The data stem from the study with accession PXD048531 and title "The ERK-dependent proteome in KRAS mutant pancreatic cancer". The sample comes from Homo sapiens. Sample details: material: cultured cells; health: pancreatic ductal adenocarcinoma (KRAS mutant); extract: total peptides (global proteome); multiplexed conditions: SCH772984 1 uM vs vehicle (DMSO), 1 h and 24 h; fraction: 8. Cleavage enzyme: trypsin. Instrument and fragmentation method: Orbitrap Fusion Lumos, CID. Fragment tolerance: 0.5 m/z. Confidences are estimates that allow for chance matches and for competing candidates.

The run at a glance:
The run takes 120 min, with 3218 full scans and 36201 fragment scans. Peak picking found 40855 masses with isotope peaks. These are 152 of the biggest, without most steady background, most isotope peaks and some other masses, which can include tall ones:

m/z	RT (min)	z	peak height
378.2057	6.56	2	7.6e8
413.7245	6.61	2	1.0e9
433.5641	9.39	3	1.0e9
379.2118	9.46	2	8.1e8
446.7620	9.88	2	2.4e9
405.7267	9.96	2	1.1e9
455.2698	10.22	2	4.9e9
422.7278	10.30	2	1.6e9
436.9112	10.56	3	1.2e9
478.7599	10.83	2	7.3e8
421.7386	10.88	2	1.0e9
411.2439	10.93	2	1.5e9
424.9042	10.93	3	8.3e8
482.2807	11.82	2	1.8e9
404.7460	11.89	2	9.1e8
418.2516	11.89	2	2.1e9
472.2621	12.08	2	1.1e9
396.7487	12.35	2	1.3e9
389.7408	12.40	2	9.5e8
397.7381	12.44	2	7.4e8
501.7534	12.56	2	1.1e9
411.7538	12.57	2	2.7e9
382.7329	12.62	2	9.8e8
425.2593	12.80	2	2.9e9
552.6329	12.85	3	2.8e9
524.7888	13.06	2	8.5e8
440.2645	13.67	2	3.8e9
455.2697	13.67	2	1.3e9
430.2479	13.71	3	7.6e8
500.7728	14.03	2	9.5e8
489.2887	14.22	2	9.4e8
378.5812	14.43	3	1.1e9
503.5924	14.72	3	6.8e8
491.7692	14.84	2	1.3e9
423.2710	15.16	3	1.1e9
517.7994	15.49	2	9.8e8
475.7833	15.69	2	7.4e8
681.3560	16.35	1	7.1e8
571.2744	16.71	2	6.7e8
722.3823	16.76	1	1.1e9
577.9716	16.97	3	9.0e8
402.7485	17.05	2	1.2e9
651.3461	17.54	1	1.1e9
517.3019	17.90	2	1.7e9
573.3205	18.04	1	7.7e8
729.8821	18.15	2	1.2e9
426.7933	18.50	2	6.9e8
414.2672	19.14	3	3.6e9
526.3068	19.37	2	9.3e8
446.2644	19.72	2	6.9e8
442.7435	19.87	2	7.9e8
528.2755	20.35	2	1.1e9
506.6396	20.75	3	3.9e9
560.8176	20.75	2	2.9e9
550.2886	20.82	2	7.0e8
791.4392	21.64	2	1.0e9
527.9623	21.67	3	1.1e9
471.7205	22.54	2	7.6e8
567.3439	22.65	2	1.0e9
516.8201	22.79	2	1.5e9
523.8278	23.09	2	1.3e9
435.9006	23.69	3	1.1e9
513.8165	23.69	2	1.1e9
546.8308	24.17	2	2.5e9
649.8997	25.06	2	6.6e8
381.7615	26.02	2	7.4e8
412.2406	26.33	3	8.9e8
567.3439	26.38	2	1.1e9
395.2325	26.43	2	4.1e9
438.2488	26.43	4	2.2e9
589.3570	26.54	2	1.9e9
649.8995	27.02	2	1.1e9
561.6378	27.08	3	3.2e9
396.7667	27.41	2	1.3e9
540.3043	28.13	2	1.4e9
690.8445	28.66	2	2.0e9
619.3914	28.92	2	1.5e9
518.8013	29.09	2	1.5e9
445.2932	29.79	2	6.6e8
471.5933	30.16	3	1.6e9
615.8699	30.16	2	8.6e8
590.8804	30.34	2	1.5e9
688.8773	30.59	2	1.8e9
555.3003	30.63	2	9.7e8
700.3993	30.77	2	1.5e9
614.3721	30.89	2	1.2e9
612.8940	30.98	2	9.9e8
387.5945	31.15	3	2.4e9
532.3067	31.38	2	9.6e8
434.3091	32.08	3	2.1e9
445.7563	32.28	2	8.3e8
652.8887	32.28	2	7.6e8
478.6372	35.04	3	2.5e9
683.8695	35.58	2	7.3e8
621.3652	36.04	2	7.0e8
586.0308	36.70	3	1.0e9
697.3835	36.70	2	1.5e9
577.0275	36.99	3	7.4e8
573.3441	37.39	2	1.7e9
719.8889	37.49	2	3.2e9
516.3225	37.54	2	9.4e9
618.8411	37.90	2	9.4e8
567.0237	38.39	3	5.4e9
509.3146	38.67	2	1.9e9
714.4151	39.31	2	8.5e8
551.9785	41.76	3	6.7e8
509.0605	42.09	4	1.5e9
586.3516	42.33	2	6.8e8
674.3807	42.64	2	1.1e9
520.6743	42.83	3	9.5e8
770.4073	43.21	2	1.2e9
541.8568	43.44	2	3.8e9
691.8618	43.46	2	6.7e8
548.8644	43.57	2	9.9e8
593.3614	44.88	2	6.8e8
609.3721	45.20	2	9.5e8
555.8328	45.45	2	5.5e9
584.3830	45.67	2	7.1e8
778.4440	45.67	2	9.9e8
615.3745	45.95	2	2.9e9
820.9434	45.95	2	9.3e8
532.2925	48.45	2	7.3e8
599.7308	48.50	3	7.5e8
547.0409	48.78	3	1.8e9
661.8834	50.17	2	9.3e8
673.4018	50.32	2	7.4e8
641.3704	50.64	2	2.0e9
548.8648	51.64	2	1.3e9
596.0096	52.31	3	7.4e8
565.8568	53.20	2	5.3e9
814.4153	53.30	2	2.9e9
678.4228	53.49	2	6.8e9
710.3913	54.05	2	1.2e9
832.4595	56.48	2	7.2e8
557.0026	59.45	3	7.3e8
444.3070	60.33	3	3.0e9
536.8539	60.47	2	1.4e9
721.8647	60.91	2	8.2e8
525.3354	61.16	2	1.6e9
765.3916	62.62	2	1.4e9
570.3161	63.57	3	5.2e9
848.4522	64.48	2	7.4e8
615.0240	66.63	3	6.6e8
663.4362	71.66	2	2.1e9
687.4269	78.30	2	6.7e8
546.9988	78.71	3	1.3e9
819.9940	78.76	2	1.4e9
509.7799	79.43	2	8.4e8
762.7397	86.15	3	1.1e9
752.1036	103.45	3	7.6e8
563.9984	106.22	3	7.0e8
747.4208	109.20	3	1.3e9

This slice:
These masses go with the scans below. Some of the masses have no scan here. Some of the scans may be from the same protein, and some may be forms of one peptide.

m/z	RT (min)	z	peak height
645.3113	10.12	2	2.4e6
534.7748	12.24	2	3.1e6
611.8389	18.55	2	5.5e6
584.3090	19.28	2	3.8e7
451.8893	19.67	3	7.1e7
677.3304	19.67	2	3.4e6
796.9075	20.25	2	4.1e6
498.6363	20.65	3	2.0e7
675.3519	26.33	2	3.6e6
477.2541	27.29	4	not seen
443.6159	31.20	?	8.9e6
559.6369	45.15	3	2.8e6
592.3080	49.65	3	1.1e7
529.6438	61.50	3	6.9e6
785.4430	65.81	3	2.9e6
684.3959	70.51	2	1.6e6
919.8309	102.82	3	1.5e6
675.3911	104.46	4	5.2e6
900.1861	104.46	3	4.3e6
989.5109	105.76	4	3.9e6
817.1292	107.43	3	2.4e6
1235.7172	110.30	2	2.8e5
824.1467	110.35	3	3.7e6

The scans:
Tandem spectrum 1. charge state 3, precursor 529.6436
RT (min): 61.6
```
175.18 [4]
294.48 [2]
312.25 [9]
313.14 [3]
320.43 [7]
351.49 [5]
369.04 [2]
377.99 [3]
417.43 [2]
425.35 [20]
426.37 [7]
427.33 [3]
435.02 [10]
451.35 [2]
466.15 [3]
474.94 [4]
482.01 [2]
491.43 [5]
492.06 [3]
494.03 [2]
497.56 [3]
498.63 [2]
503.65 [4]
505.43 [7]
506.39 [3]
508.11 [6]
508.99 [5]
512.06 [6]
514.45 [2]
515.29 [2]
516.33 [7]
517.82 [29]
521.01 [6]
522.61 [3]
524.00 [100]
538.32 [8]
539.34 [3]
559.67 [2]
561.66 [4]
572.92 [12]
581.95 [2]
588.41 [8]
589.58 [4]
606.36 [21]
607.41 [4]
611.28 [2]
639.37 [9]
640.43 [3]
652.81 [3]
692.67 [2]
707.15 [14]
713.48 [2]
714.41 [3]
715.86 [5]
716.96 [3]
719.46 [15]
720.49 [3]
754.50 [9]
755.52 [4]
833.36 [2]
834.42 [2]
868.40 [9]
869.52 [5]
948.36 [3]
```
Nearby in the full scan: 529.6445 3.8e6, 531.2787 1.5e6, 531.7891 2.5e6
Match: (+304.21)-SLTLNDTLLHR, probability 0.99
Labelled peaks: {"y1 +R": 175.18, "y2 +H": 312.25, "y3 +L": 425.35, "y4 +L": 538.32, "y5 +T": 639.37, "y5(2+)": 320.43, "y6 +D": 754.50, "y7 +N": 868.40, "y7(2+)": 435.02, "y8(2+) +L": 491.43, "b2 +(+304.21)-SL": 505.43, "b3 +T": 606.36, "b4 +L": 719.46, "b5 +N": 833.36, "b10(2+)": 707.15, "b3-H2O": 588.41, "b8-H2O(2+)": 572.92, "parent-H2O(3+)": 524.00, "y3 iso1": 426.37, "b2 iso1": 506.39, "y4 iso1": 539.34, "b3 iso1": 607.41, "y5 iso1": 640.43, "b4 iso1": 720.49, "y6 iso1": 755.52, "y7 iso1": 869.52}

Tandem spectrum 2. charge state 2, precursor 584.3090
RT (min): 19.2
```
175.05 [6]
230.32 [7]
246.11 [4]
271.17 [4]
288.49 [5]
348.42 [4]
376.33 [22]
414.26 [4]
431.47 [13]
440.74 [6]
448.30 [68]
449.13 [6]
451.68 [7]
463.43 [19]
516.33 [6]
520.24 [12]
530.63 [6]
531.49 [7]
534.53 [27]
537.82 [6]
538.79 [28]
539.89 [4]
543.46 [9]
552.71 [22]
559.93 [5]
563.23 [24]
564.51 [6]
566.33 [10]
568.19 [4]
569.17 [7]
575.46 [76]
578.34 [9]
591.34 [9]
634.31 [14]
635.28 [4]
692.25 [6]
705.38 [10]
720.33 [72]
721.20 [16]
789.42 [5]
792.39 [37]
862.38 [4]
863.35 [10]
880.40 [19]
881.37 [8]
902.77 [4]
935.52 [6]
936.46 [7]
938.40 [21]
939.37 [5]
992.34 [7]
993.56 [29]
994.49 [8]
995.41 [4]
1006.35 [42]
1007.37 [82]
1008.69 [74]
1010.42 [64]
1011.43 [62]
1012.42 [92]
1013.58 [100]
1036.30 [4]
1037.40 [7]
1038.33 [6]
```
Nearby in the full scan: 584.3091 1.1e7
Match: (+304.21)-ASAGEC(+57.02)LR, probability 0.99
Labelled peaks: {"y1 +R": 175.05, "y3 +C(+57.02)L": 448.30, "y5 +GE": 634.31, "y6 +A": 705.38, "y7 +S": 792.39, "b1 +(+304.21)-A": 376.33, "b2 +S": 463.43, "b3 +A": 534.53, "b4 +G": 591.34, "b5 +E": 720.33, "b6 +C(+57.02)": 880.40, "b7 +L": 993.56, "y2-NH3": 271.17, "b3-H2O": 516.33, "b6-H2O": 862.38, "a1": 348.42, "parent-H2O(2+)": 575.46, "y3 iso1": 449.13, "y5 iso1": 635.28, "b5 iso1": 721.20, "b6 iso1": 881.37, "b7 iso1": 994.49}

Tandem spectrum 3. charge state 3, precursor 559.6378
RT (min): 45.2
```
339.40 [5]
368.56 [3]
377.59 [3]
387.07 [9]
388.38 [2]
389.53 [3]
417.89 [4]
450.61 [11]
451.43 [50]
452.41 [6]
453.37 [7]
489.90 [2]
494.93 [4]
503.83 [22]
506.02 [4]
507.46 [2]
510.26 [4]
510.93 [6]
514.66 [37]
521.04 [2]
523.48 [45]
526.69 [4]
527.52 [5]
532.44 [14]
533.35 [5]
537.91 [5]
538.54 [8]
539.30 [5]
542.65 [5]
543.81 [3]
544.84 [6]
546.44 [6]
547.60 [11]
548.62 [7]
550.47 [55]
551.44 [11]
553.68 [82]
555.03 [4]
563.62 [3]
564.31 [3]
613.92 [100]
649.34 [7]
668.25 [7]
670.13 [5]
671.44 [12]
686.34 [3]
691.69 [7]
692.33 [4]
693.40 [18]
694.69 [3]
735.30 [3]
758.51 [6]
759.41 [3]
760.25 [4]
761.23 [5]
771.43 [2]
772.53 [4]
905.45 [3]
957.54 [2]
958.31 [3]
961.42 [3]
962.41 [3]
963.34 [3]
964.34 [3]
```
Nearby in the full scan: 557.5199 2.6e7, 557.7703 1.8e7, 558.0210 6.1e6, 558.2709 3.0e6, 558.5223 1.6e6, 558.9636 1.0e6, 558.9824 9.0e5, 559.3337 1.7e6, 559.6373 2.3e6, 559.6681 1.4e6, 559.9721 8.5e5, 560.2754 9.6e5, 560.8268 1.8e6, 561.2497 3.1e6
Match: (+304.21)-DGEEVATGYK(+304.21), probability 0.99
Labelled peaks: {"y1 +K(+304.21)": 451.43, "y3 +GY": 671.44, "y4 +T": 772.53, "y4(2+)": 387.07, "b4": 735.30, "b6 +VA": 905.45, "b7(2+) +T": 503.83, "b8(2+) +G": 532.44, "b9(2+) +Y": 613.92, "b8-H2O(2+)": 523.48, "parent-H2O(3+)": 553.68, "y1 iso1": 452.41}

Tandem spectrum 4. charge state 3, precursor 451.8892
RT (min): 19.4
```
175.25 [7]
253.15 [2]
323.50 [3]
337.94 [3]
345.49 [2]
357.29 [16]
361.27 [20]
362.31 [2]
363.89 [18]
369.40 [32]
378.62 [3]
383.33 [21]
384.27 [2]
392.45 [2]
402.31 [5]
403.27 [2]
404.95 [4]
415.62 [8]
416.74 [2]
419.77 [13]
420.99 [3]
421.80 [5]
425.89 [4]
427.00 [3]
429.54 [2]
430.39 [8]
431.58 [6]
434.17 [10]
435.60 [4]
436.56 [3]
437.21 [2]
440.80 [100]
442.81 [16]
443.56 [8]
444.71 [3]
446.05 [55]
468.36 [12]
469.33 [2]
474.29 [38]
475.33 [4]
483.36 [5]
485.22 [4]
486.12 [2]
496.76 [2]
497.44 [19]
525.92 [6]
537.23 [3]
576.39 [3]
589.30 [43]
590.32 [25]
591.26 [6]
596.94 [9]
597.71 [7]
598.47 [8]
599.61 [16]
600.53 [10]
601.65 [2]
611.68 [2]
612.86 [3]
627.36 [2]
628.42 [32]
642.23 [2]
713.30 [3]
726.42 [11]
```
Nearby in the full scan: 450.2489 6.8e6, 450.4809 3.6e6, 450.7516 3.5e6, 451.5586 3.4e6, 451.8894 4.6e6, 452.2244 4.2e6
Match: (+304.21)-YC(+57.02)HDLGER, probability 0.99
Labelled peaks: {"y1 +R": 175.25, "y3 +GE": 361.27, "y4 +L": 474.29, "y5 +D": 589.30, "y6 +H": 726.42, "y6(2+)": 363.89, "b1 +(+304.21)-Y": 468.36, "b2 +C(+57.02)": 628.42, "b3(2+) +H": 383.33, "b4(2+) +D": 440.80, "b5(2+) +L": 497.44, "b6(2+) +G": 525.92, "parent-H2O(3+)": 446.05, "y3 iso1": 362.31, "b1 iso1": 469.33, "y4 iso1": 475.33}

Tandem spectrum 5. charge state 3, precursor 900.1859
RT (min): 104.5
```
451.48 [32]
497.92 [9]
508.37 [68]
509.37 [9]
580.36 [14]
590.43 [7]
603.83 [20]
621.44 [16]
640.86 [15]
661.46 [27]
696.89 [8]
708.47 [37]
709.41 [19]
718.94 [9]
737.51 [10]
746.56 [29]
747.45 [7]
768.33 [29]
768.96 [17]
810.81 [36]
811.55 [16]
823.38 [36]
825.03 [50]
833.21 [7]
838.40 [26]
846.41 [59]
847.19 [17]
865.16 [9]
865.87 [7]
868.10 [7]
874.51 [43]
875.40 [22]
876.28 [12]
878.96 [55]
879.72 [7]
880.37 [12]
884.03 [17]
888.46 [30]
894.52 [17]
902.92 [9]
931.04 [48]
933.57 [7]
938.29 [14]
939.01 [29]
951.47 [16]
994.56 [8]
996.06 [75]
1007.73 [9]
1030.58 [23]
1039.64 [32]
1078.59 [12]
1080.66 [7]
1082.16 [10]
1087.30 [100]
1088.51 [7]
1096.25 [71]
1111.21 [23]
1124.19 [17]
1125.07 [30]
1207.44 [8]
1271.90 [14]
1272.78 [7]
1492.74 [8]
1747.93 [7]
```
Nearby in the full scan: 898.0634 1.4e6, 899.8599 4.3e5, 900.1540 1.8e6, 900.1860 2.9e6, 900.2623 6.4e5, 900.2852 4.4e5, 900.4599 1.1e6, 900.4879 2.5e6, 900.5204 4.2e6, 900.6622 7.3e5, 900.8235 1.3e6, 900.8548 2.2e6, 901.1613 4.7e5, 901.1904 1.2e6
Match: (+304.21)-K(+304.21)GTVPDDAVEALADSLGK(+304.21), probability 0.99
Labelled peaks: {"y1 +K(+304.21)": 451.48, "y2 +G": 508.37, "y3 +L": 621.44, "y4 +S": 708.47, "y5 +D": 823.38, "y7 +LA": 1007.73, "y8 +A": 1078.59, "y12": 1492.74, "b1 +(+304.21)-K(+304.21)": 737.51, "b4 +GTV": 994.56, "b4(2+)": 497.92, "b6(2+) +PD": 603.83, "b7(2+) +D": 661.46, "b8(2+) +A": 696.89, "b9(2+) +V": 746.56, "b10(2+) +E": 810.81, "b11(2+) +A": 846.41, "b13(2+) +LA": 939.01, "b14(2+) +D": 996.06, "b15(2+) +S": 1039.64, "b16(2+) +L": 1096.25, "b17(2+) +G": 1125.07, "b15-H2O(2+)": 1030.58, "b16-H2O(2+)": 1087.30, "b12(2+) or y15(2+)": 902.92, "y2 iso1": 509.37, "y4 iso1": 709.41}

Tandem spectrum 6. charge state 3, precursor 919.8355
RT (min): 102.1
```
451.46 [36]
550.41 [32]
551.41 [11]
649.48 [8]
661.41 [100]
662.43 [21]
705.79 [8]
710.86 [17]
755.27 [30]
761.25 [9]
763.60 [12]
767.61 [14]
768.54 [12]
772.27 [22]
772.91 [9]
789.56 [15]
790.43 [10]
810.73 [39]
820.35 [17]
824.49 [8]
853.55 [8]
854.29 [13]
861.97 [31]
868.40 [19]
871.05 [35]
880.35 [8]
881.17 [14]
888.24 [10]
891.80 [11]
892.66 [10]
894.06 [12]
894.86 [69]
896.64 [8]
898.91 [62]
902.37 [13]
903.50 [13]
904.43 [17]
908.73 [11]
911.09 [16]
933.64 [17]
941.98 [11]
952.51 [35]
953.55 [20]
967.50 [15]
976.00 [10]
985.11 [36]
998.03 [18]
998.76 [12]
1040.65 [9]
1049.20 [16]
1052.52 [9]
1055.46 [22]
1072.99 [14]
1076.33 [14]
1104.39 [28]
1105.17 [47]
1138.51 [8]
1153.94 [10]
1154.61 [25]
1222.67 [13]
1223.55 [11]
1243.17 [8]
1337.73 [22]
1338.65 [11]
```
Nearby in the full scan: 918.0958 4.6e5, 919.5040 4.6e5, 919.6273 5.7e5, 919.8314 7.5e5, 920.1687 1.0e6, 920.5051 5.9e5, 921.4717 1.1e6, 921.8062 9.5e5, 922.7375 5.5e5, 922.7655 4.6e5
Match: (+304.21)-FVETSPSGLDPNASVYQPLK(+304.21), probability 0.99
Labelled peaks: {"y1 +K(+304.21)": 451.46, "y3 +PL": 661.41, "y4 +Q": 789.56, "y5 +Y": 952.51, "y7 +SV": 1138.51, "y10(2+) +PNA": 710.86, "y13(2+) +GLD": 853.55, "b5": 868.40, "b7 +PS": 1052.52, "b9 +GL": 1222.67, "b10 +D": 1337.73, "b13(2+) +PNA": 810.73, "b16(2+) +SVY": 985.11, "b17(2+) +Q": 1049.20, "b16-H2O(2+)": 976.00, "b19(2+) or y19(2+)": 1153.94, "y3 iso1": 662.43, "y5 iso1": 953.55, "b9 iso1": 1223.55, "b10 iso1": 1338.65}

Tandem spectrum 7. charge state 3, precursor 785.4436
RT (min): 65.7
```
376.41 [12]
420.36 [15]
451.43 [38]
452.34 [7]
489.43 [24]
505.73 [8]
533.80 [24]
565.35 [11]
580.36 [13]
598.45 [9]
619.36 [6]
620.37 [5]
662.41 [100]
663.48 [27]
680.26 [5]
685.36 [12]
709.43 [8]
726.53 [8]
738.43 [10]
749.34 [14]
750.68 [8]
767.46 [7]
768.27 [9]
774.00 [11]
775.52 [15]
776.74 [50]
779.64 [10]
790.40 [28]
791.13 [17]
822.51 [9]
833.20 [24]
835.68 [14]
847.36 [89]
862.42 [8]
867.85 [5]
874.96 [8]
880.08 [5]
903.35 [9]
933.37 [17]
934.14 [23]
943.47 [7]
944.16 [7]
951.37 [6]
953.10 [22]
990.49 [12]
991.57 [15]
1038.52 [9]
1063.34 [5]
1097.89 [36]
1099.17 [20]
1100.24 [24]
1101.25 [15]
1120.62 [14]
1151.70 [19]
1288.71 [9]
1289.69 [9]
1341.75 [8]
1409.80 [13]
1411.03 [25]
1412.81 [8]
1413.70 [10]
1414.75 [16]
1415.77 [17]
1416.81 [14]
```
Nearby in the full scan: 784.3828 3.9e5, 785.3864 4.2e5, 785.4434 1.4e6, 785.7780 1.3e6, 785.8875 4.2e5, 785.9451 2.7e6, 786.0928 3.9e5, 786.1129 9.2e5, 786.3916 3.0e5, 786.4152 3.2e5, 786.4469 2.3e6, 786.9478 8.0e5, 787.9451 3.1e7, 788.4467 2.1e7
Match: (+304.21)-AIPVSQQMEGPHLPNK(+304.21), probability 0.99
Labelled peaks: {"y1 +K(+304.21)": 451.43, "y2 +N": 565.35, "y3 +P": 662.41, "y4 +L": 775.52, "y8(2+)": 598.45, "y12(2+)": 835.68, "y15(2+) +IPV": 990.49, "b1 +(+304.21)-A": 376.41, "b2 +I": 489.43, "b4 +PV": 685.36, "b8(2+)": 580.36, "b9 +E": 1288.71, "b12(2+) +GPH": 790.40, "b13(2+) +L": 847.36, "y6-H2O": 991.57, "b15-H2O(2+)": 943.47, "parent-H2O(3+)": 779.64, "y1 iso1": 452.34, "y3 iso1": 663.48}

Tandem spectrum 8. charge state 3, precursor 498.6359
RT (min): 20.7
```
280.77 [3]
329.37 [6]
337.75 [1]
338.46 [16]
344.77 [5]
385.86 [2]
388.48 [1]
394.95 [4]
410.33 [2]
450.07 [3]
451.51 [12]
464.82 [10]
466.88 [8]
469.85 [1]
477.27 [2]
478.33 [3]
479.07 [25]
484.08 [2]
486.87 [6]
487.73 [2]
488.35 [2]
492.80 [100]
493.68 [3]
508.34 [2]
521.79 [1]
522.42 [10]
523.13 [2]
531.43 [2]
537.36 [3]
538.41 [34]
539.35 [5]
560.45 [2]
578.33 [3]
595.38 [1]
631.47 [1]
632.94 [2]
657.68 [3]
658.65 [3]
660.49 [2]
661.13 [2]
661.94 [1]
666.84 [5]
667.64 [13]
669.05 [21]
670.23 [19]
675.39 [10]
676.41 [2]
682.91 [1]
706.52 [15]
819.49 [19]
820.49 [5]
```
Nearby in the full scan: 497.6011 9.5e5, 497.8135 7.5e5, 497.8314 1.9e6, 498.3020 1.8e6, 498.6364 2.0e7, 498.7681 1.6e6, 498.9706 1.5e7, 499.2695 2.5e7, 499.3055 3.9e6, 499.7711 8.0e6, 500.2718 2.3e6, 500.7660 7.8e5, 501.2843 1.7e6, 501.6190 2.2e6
Match: (+304.21)-TATQLHSK(+304.21), probability 0.99
Labelled peaks: {"y1 +K(+304.21)": 451.51, "y2 +S": 538.41, "y3 +H": 675.39, "y3(2+)": 338.46, "y4(2+) +L": 394.95, "b3 +(+304.21)-TAT": 578.33, "b4 +Q": 706.52, "b5 +L": 819.49, "b6(2+) +H": 479.07, "b7(2+) +S": 522.42, "b3-H2O": 560.45, "b4-H2O(2+)": 344.77, "parent-H2O(3+)": 492.80, "y2 iso1": 539.35, "y3 iso1": 676.41, "b5 iso1": 820.49}

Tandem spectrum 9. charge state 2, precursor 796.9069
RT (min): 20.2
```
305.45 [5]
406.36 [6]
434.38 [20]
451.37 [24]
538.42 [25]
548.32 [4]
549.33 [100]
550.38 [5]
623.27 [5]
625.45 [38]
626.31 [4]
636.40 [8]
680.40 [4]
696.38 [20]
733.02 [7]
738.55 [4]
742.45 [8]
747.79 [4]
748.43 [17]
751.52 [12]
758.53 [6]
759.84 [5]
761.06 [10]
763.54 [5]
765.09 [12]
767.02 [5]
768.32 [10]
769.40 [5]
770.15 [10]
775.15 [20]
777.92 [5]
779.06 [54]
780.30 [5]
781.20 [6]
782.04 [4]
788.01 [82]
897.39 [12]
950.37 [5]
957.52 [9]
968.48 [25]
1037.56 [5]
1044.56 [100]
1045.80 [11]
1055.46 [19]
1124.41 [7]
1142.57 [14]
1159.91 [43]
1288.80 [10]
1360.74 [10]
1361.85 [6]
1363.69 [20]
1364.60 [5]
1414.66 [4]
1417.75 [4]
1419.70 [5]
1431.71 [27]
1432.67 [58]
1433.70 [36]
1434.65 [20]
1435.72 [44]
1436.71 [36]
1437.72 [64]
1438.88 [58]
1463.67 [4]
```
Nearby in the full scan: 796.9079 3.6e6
Match: (+304.21)-EDSC(+57.02)TASSK(+304.21), probability 0.99
Labelled peaks: {"y1 +K(+304.21)": 451.37, "y2 +S": 538.42, "y3 +S": 625.45, "y4 +A": 696.38, "y6 +C(+57.02)T": 957.52, "y7 +S": 1044.56, "b2 +(+304.21)-ED": 549.33, "b3 +S": 636.40, "b5 +C(+57.02)T": 897.39, "b6 +A": 968.48, "b7 +S": 1055.46, "b8 +S": 1142.57, "b6-H2O": 950.37, "b7-H2O": 1037.56, "b8-H2O": 1124.41, "a1": 406.36, "b1 or y1-NH3": 434.38, "parent-H2O(2+)": 788.01, "b2 iso1": 550.38, "y3 iso1": 626.31}

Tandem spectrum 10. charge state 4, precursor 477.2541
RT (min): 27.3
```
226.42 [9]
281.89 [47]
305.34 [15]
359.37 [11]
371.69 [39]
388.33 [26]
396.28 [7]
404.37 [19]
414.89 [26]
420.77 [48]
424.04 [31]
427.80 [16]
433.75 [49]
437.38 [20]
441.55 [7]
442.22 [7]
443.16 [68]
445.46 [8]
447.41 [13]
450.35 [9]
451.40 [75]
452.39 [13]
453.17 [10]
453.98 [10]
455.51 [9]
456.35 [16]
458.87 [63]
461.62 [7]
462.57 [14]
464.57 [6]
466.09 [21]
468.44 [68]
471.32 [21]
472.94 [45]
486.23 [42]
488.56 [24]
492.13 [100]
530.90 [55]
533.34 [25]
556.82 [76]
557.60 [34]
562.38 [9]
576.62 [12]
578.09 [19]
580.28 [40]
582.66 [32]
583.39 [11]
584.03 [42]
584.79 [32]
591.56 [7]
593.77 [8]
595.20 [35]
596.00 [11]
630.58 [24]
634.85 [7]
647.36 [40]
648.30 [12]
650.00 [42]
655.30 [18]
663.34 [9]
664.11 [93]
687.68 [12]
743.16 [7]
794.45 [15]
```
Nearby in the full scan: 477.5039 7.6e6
Match: (+304.21)-VENFHEEHEK(+304.21), probability 0.99
Labelled peaks: {"y1 +K(+304.21)": 451.40, "y2 +E": 580.28, "y3(2+) +H": 359.37, "y5(2+) +EE": 488.56, "y6(2+) +H": 556.82, "y6(3+)": 371.69, "y7(2+) +F": 630.58, "y7(3+)": 420.77, "y8(2+) +N": 687.68, "y8(3+)": 458.87, "b1 +(+304.21)-V": 404.37, "b2 +E": 533.34, "b3 +N": 647.36, "b4 +F": 794.45, "b6(2+) +HE": 530.90, "b7(2+) +E": 595.20, "b8(2+) +H": 664.11, "b8(3+)": 443.16, "b9(3+) +E": 486.23, "y2-H2O": 562.38, "parent-H2O(4+)": 472.94, "y1 iso1": 452.39, "b3 iso1": 648.30}

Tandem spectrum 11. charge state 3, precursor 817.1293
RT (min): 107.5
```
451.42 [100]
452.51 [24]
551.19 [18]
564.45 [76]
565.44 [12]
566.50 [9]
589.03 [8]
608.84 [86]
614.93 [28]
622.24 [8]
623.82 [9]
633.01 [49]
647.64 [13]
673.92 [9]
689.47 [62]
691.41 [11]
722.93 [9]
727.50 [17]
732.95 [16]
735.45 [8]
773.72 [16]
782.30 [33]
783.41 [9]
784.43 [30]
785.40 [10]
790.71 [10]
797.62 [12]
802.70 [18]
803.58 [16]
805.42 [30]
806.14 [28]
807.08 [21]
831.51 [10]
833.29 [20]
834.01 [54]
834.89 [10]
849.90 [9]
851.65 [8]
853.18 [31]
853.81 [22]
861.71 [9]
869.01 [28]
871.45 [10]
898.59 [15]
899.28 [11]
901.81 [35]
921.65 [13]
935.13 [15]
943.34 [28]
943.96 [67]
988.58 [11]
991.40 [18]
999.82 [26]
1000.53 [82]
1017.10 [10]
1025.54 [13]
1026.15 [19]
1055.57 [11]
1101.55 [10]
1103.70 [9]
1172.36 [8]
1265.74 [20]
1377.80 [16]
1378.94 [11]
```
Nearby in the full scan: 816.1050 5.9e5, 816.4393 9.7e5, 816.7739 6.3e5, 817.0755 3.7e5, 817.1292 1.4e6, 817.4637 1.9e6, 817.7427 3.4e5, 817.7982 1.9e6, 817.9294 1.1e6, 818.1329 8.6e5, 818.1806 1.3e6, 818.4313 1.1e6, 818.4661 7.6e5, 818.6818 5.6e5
Match: (+304.21)-QQQWLLYLSNSGYLK(+304.21), probability 0.99
Labelled peaks: {"y1 +K(+304.21)": 451.42, "y2 +L": 564.45, "y3 +Y": 727.50, "y4 +G": 784.43, "y5 +S": 871.45, "b5": 988.58, "b6 +L": 1101.55, "b7(2+) +Y": 633.01, "b8 +L": 1377.80, "b9(2+) +S": 732.95, "b13(2+)": 943.96, "b14(2+) +L": 1000.53, "b12-H2O(2+)": 853.18, "b3 or b8(2+)": 689.47, "y1 iso1": 452.51, "y2 iso1": 565.44, "y4 iso1": 785.40, "b8 iso1": 1378.94}

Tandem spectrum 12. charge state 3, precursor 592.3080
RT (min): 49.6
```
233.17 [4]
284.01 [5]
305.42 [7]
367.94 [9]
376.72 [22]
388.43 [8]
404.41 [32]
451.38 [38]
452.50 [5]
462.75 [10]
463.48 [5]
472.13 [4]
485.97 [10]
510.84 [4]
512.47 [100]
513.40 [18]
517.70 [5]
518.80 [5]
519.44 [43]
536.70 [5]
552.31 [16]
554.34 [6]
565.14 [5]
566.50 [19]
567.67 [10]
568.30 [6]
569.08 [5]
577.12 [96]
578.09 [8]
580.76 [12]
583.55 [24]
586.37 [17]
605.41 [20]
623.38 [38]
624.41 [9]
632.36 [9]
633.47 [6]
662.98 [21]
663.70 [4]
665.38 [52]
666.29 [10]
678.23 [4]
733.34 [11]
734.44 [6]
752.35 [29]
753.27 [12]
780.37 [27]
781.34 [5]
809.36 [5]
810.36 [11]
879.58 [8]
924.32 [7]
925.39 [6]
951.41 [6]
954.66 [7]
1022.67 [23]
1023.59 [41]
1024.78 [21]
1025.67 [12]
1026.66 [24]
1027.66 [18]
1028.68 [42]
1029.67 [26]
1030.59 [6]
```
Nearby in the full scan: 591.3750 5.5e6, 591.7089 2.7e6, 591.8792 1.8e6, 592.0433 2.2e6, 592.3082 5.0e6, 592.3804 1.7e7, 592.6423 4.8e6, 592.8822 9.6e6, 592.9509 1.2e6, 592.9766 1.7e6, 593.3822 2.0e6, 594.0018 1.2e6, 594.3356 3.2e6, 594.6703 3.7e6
Match: (+304.21)-FQDDNVEGDK(+304.21), probability 0.99
Labelled peaks: {"y1 +K(+304.21)": 451.38, "y2 +D": 566.50, "y3 +G": 623.38, "y4 +E": 752.35, "y4(2+)": 376.72, "b4": 810.36, "b5(2+) +N": 462.75, "b6 +V": 1023.59, "b6(2+)": 512.47, "b7(2+) +E": 577.12, "b9(2+) +GD": 662.98, "a2": 552.31, "b8(2+) or y3-H2O": 605.41, "parent-H2O(3+)": 586.37, "y1 iso1": 452.50, "y3 iso1": 624.41, "y4 iso1": 753.27, "b6 iso1": 1024.78}

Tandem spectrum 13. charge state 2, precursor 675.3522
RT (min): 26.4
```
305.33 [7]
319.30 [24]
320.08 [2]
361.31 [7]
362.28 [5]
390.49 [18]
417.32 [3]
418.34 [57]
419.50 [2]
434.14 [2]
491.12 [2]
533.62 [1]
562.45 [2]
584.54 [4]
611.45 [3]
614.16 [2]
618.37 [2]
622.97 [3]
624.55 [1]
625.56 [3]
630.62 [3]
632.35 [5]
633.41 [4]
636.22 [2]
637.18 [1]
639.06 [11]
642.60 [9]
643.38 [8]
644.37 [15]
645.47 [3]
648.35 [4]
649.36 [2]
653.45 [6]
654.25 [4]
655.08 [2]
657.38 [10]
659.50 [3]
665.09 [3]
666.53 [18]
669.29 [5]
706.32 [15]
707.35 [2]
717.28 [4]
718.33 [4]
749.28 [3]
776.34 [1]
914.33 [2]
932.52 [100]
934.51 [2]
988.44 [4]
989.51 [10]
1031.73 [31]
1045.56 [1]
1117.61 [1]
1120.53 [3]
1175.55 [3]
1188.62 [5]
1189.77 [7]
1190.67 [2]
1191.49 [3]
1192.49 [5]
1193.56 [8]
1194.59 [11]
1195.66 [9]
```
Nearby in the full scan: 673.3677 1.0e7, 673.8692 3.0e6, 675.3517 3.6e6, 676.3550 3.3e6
Match: (+304.21)-IPEGGTGDSGR, probability 0.99
Labelled peaks: {"y3 +SGR": 319.30, "y8": 706.32, "y10 +PE": 932.52, "b1 +(+304.21)-I": 418.34, "b3 +PE": 644.37, "b8": 1031.73, "b10 +SG": 1175.55, "y4-NH3": 417.32, "y7-NH3": 632.35, "y10-H2O": 914.33, "a1": 390.49, "parent-H2O(2+)": 666.53, "b1 iso1": 419.50, "b3 iso1": 645.47, "y8 iso1": 707.35}

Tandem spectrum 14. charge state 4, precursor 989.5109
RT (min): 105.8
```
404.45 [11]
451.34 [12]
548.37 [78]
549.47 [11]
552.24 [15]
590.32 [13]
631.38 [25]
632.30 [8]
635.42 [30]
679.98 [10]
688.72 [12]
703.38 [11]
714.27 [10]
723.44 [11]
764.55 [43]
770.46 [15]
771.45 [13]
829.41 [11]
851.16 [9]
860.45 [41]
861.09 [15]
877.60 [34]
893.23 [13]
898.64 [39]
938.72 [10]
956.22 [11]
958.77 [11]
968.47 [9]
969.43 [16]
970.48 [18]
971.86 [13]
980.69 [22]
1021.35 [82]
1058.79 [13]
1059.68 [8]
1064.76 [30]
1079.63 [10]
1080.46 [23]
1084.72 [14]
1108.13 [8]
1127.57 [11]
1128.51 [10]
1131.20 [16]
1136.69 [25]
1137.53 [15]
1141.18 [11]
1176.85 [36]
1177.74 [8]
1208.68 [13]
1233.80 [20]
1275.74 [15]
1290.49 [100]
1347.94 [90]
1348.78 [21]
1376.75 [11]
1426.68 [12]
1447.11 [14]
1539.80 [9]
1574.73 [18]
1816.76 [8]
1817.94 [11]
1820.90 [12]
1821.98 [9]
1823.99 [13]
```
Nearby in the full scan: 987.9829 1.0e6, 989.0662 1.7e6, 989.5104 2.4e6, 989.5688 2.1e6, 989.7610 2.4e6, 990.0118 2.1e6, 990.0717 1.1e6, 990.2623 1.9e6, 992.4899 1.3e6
Match: (+304.21)-ENIEK(+304.21)DEDDVDQELANIDPTWIESPK(+304.21), probability 0.99
Labelled peaks: {"y1 +K(+304.21)": 451.34, "y3 +SP": 635.42, "y4 +E": 764.55, "y5 +I": 877.60, "y8(2+) +PTW": 631.38, "y9 +D": 1376.75, "b10(2+)": 898.64, "b11(2+) +D": 956.22, "b13(2+) +QE": 1084.72, "b14(2+) +L": 1141.18, "b15(2+) +A": 1176.85, "b16(2+) +N": 1233.80, "b17(2+) +I": 1290.49, "b18(2+) +D": 1347.94, "b20(2+) +PT": 1447.11, "b21(2+) +W": 1539.80, "b2 or y2": 548.37}

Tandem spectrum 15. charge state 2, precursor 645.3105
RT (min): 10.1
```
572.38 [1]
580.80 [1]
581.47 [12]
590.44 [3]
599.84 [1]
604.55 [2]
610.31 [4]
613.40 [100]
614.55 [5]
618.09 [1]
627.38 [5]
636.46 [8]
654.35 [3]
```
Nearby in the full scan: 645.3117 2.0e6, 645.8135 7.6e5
Match: (+304.21)-SM(+15.99)DNM(+15.99)TVR, probability 0.60; something else, probability 0.40
Labelled peaks: {"b3 +(+304.21)-SM(+15.99)D": 654.35}

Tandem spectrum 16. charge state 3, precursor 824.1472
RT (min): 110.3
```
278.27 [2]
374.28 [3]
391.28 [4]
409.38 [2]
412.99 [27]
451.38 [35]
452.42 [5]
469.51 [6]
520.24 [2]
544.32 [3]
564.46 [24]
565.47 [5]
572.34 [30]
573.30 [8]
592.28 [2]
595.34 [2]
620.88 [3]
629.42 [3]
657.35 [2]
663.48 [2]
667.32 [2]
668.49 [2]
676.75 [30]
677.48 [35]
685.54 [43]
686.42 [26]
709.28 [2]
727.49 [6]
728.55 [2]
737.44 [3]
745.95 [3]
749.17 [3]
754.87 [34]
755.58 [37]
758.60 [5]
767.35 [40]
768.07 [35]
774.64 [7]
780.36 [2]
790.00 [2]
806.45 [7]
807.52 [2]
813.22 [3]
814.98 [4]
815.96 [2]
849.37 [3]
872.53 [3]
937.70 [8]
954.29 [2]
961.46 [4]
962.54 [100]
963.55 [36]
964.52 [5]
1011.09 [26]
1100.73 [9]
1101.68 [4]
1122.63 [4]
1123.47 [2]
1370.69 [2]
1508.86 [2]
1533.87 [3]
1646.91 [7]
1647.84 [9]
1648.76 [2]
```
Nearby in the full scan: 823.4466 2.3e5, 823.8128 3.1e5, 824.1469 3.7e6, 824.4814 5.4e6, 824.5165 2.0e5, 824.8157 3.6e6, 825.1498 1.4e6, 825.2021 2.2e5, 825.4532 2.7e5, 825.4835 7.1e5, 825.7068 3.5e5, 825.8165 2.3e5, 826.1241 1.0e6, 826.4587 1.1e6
Match: (+304.21)-QMGDLLPPTIYIPYLK(+304.21), probability 0.99
Labelled peaks: {"y1 +K(+304.21)": 451.38, "y2 +L": 564.46, "y3 +Y": 727.49, "y4(2+) +P": 412.99, "y5 +I": 937.70, "y5(2+)": 469.51, "y6 +Y": 1100.73, "y10": 1508.86, "y10(2+)": 754.87, "b5": 849.37, "b6 +L": 962.54, "b9(2+) +PPT": 629.42, "b11 +IY": 1533.87, "b11(2+)": 767.35, "b12 +I": 1646.91, "b13(2+) +P": 872.53, "y10-H2O(2+)": 745.95, "b11-H2O(2+)": 758.60, "b12-H2O(2+)": 814.98, "y1 iso1": 452.42, "y2 iso1": 565.47, "y3 iso1": 728.55, "b6 iso1": 963.55, "y6 iso1": 1101.68, "b12 iso1": 1647.84}

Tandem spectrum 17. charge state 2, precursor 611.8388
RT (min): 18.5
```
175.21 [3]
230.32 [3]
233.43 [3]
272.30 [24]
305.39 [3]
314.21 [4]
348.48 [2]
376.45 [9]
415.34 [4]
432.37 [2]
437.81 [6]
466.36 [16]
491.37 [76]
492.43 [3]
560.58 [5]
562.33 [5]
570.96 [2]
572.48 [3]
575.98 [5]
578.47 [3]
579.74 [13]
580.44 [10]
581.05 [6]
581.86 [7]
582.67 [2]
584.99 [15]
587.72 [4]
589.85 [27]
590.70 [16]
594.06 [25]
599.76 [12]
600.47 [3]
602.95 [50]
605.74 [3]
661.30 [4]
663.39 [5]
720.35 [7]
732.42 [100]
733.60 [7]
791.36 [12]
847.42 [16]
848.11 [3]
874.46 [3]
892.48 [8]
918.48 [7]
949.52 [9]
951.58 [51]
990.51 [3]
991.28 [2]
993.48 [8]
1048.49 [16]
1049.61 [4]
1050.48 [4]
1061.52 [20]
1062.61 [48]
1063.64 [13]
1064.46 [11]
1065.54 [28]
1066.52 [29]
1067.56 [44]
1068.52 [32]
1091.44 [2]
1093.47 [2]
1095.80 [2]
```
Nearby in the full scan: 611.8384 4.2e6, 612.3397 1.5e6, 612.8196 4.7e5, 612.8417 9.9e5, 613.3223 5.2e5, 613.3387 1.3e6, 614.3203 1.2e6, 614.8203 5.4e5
Match: (+304.21)-ADATGATGVR, probability 0.99
Labelled peaks: {"y1 +R": 175.21, "y4 +TGV": 432.37, "y7 +TGA": 661.30, "y8 +A": 732.42, "y9 +D": 847.42, "b1 +(+304.21)-A": 376.45, "b2 +D": 491.37, "b3 +A": 562.33, "b4 +T": 663.39, "b5 +G": 720.35, "b6 +A": 791.36, "b7 +T": 892.48, "b8 +G": 949.52, "b9 +V": 1048.49, "y3-NH3": 314.21, "b7-H2O": 874.46, "parent-H2O(2+)": 602.95, "b2 iso1": 492.43, "y8 iso1": 733.60, "b9 iso1": 1049.61}

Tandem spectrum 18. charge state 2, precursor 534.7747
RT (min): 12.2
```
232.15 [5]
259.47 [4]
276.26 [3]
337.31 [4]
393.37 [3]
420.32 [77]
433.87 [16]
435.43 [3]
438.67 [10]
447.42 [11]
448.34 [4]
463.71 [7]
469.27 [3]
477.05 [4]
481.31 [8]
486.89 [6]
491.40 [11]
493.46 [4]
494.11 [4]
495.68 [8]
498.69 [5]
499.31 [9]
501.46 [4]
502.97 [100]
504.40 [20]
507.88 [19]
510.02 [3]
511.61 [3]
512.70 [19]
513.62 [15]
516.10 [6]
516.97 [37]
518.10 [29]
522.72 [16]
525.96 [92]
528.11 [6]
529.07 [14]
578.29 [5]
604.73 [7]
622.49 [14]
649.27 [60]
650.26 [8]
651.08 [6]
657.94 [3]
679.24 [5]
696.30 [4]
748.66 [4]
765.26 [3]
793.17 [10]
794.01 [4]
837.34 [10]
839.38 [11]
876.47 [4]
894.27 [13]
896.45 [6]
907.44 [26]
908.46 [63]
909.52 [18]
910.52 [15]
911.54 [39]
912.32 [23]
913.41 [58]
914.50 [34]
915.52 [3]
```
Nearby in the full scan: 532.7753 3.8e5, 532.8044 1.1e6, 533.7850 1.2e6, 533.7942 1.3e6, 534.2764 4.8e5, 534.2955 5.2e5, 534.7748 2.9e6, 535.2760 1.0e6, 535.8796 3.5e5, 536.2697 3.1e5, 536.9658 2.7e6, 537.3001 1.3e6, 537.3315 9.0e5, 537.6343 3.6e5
Match: (+304.21)-DAMGNTR, probability 0.95
Labelled peaks: {"y2 +TR": 276.26, "y4 +GN": 447.42, "y5 +M": 578.29, "y6 +A": 649.27, "b1 +(+304.21)-D": 420.32, "b2 +A": 491.40, "b3 +M": 622.49, "b6-H2O": 876.47, "parent-H2O(2+)": 525.96, "y4 iso1": 448.34, "y6 iso1": 650.26}

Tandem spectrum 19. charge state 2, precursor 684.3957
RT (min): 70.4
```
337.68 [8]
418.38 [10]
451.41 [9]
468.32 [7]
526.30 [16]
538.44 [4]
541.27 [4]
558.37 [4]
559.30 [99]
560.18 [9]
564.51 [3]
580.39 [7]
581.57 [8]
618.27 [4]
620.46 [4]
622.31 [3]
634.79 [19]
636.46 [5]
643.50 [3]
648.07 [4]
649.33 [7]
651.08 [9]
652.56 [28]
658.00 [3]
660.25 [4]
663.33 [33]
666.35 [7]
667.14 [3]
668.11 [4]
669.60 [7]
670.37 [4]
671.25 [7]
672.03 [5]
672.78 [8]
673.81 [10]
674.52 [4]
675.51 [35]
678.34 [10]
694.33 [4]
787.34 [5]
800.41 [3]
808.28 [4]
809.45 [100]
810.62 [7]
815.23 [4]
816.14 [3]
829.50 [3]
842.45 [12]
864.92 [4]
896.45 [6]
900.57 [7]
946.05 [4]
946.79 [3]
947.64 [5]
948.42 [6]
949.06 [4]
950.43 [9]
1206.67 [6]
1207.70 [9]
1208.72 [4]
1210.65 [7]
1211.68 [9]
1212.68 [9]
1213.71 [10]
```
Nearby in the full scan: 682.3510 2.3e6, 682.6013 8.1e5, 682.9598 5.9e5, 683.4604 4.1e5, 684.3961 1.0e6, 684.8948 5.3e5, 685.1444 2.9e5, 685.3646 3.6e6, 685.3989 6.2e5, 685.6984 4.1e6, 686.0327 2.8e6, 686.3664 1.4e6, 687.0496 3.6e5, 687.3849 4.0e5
Match: (+304.21)-YLLDSPSLR, probability 0.80; (+304.21)-YLIDVEGVR, probability 0.10
Different peptides fit this precursor.
Labelled peaks (first sequence): {"y5": 559.30, "y6 +D": 674.52, "y6(2+)": 337.68, "y7 +L": 787.34, "y8 +L": 900.57, "b1 +(+304.21)-Y": 468.32, "b2 +L": 581.57, "b4 +LD": 809.45, "b5 +S": 896.45, "y5-H2O": 541.27, "a3": 666.35, "parent-H2O(2+)": 675.51, "y5 iso1": 560.18, "b4 iso1": 810.62}

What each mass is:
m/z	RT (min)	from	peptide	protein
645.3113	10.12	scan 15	(+304.21)-SM(+15.99)DNM(+15.99)TVR (uncertain)	FDX1, if the peptide is right
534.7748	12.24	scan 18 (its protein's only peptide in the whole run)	(+304.21)-DAMGNTR	PTPRK (rests on one peptide)
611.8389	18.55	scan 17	(+304.21)-ADATGATGVR	KIF16B
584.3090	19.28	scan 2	(+304.21)-ASAGEC(+57.02)LR	SRPK2
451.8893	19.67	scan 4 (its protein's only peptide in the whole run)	(+304.21)-YC(+57.02)HDLGER	MYBBP1A (rests on one peptide)
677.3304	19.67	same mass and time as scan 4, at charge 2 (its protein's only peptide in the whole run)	(+304.21)-YC(+57.02)HDLGER	MYBBP1A (rests on one peptide)
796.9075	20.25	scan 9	(+304.21)-EDSC(+57.02)TASSK(+304.21)	MACO1
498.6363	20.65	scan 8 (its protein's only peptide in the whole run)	(+304.21)-TATQLHSK(+304.21)	CDK13 (rests on one peptide)
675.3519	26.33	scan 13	(+304.21)-IPEGGTGDSGR	KIF16B
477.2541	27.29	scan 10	(+304.21)-VENFHEEHEK(+304.21)	WAPL
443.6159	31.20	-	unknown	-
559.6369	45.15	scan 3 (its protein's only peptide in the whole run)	(+304.21)-DGEEVATGYK(+304.21)	ARSB (rests on one peptide)
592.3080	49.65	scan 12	(+304.21)-FQDDNVEGDK(+304.21)	NUP205
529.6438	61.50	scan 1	(+304.21)-SLTLNDTLLHR	CAPN1
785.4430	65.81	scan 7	(+304.21)-AIPVSQQMEGPHLPNK(+304.21)	CAST
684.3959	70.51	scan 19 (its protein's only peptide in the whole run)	(+304.21)-YLLDSPSLR (uncertain)	SLC35C1, if the peptide is right (rests on one peptide)
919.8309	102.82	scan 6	(+304.21)-FVETSPSGLDPNASVYQPLK(+304.21)	MACO1
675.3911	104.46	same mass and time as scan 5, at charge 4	(+304.21)-K(+304.21)GTVPDDAVEALADSLGK(+304.21)	CAST
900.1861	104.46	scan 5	(+304.21)-K(+304.21)GTVPDDAVEALADSLGK(+304.21)	CAST
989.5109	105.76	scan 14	(+304.21)-ENIEK(+304.21)DEDDVDQELANIDPTWIESPK(+304.21)	SRPK2
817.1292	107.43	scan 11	(+304.21)-QQQWLLYLSNSGYLK(+304.21)	NUP205
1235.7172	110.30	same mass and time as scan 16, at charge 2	(+304.21)-QMGDLLPPTIYIPYLK(+304.21)	NUP205
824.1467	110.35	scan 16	(+304.21)-QMGDLLPPTIYIPYLK(+304.21)	NUP205

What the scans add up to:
- Scans 2 and 14: 2 peptides of SRSF protein kinase 2 (SRPK2, P78362). These scans cover residues 357-382 and 675-682 of its 688 residues.
- Scans 5 and 7: 2 peptides of Calpastatin (CAST, P20810). These scans cover residues 8-23 and 426-443 of its 708 residues.
- Scans 6 and 9: 2 peptides of Macoilin (MACO1, Q8N5G2). These scans cover residues 312-320 and 644-663 of its 664 residues.
- Scans 11, 12 and 16: 3 peptides of Nuclear pore complex protein Nup205 (NUP205, Q92621). These scans cover residues 500-515, 1509-1523 and 1733-1742 of its 2012 residues.
- Scans 13 and 17: 2 peptides of Kinesin-like protein KIF16B (KIF16B, Q96L93). These scans cover residues 40-50 and 259-268 of its 1317 residues.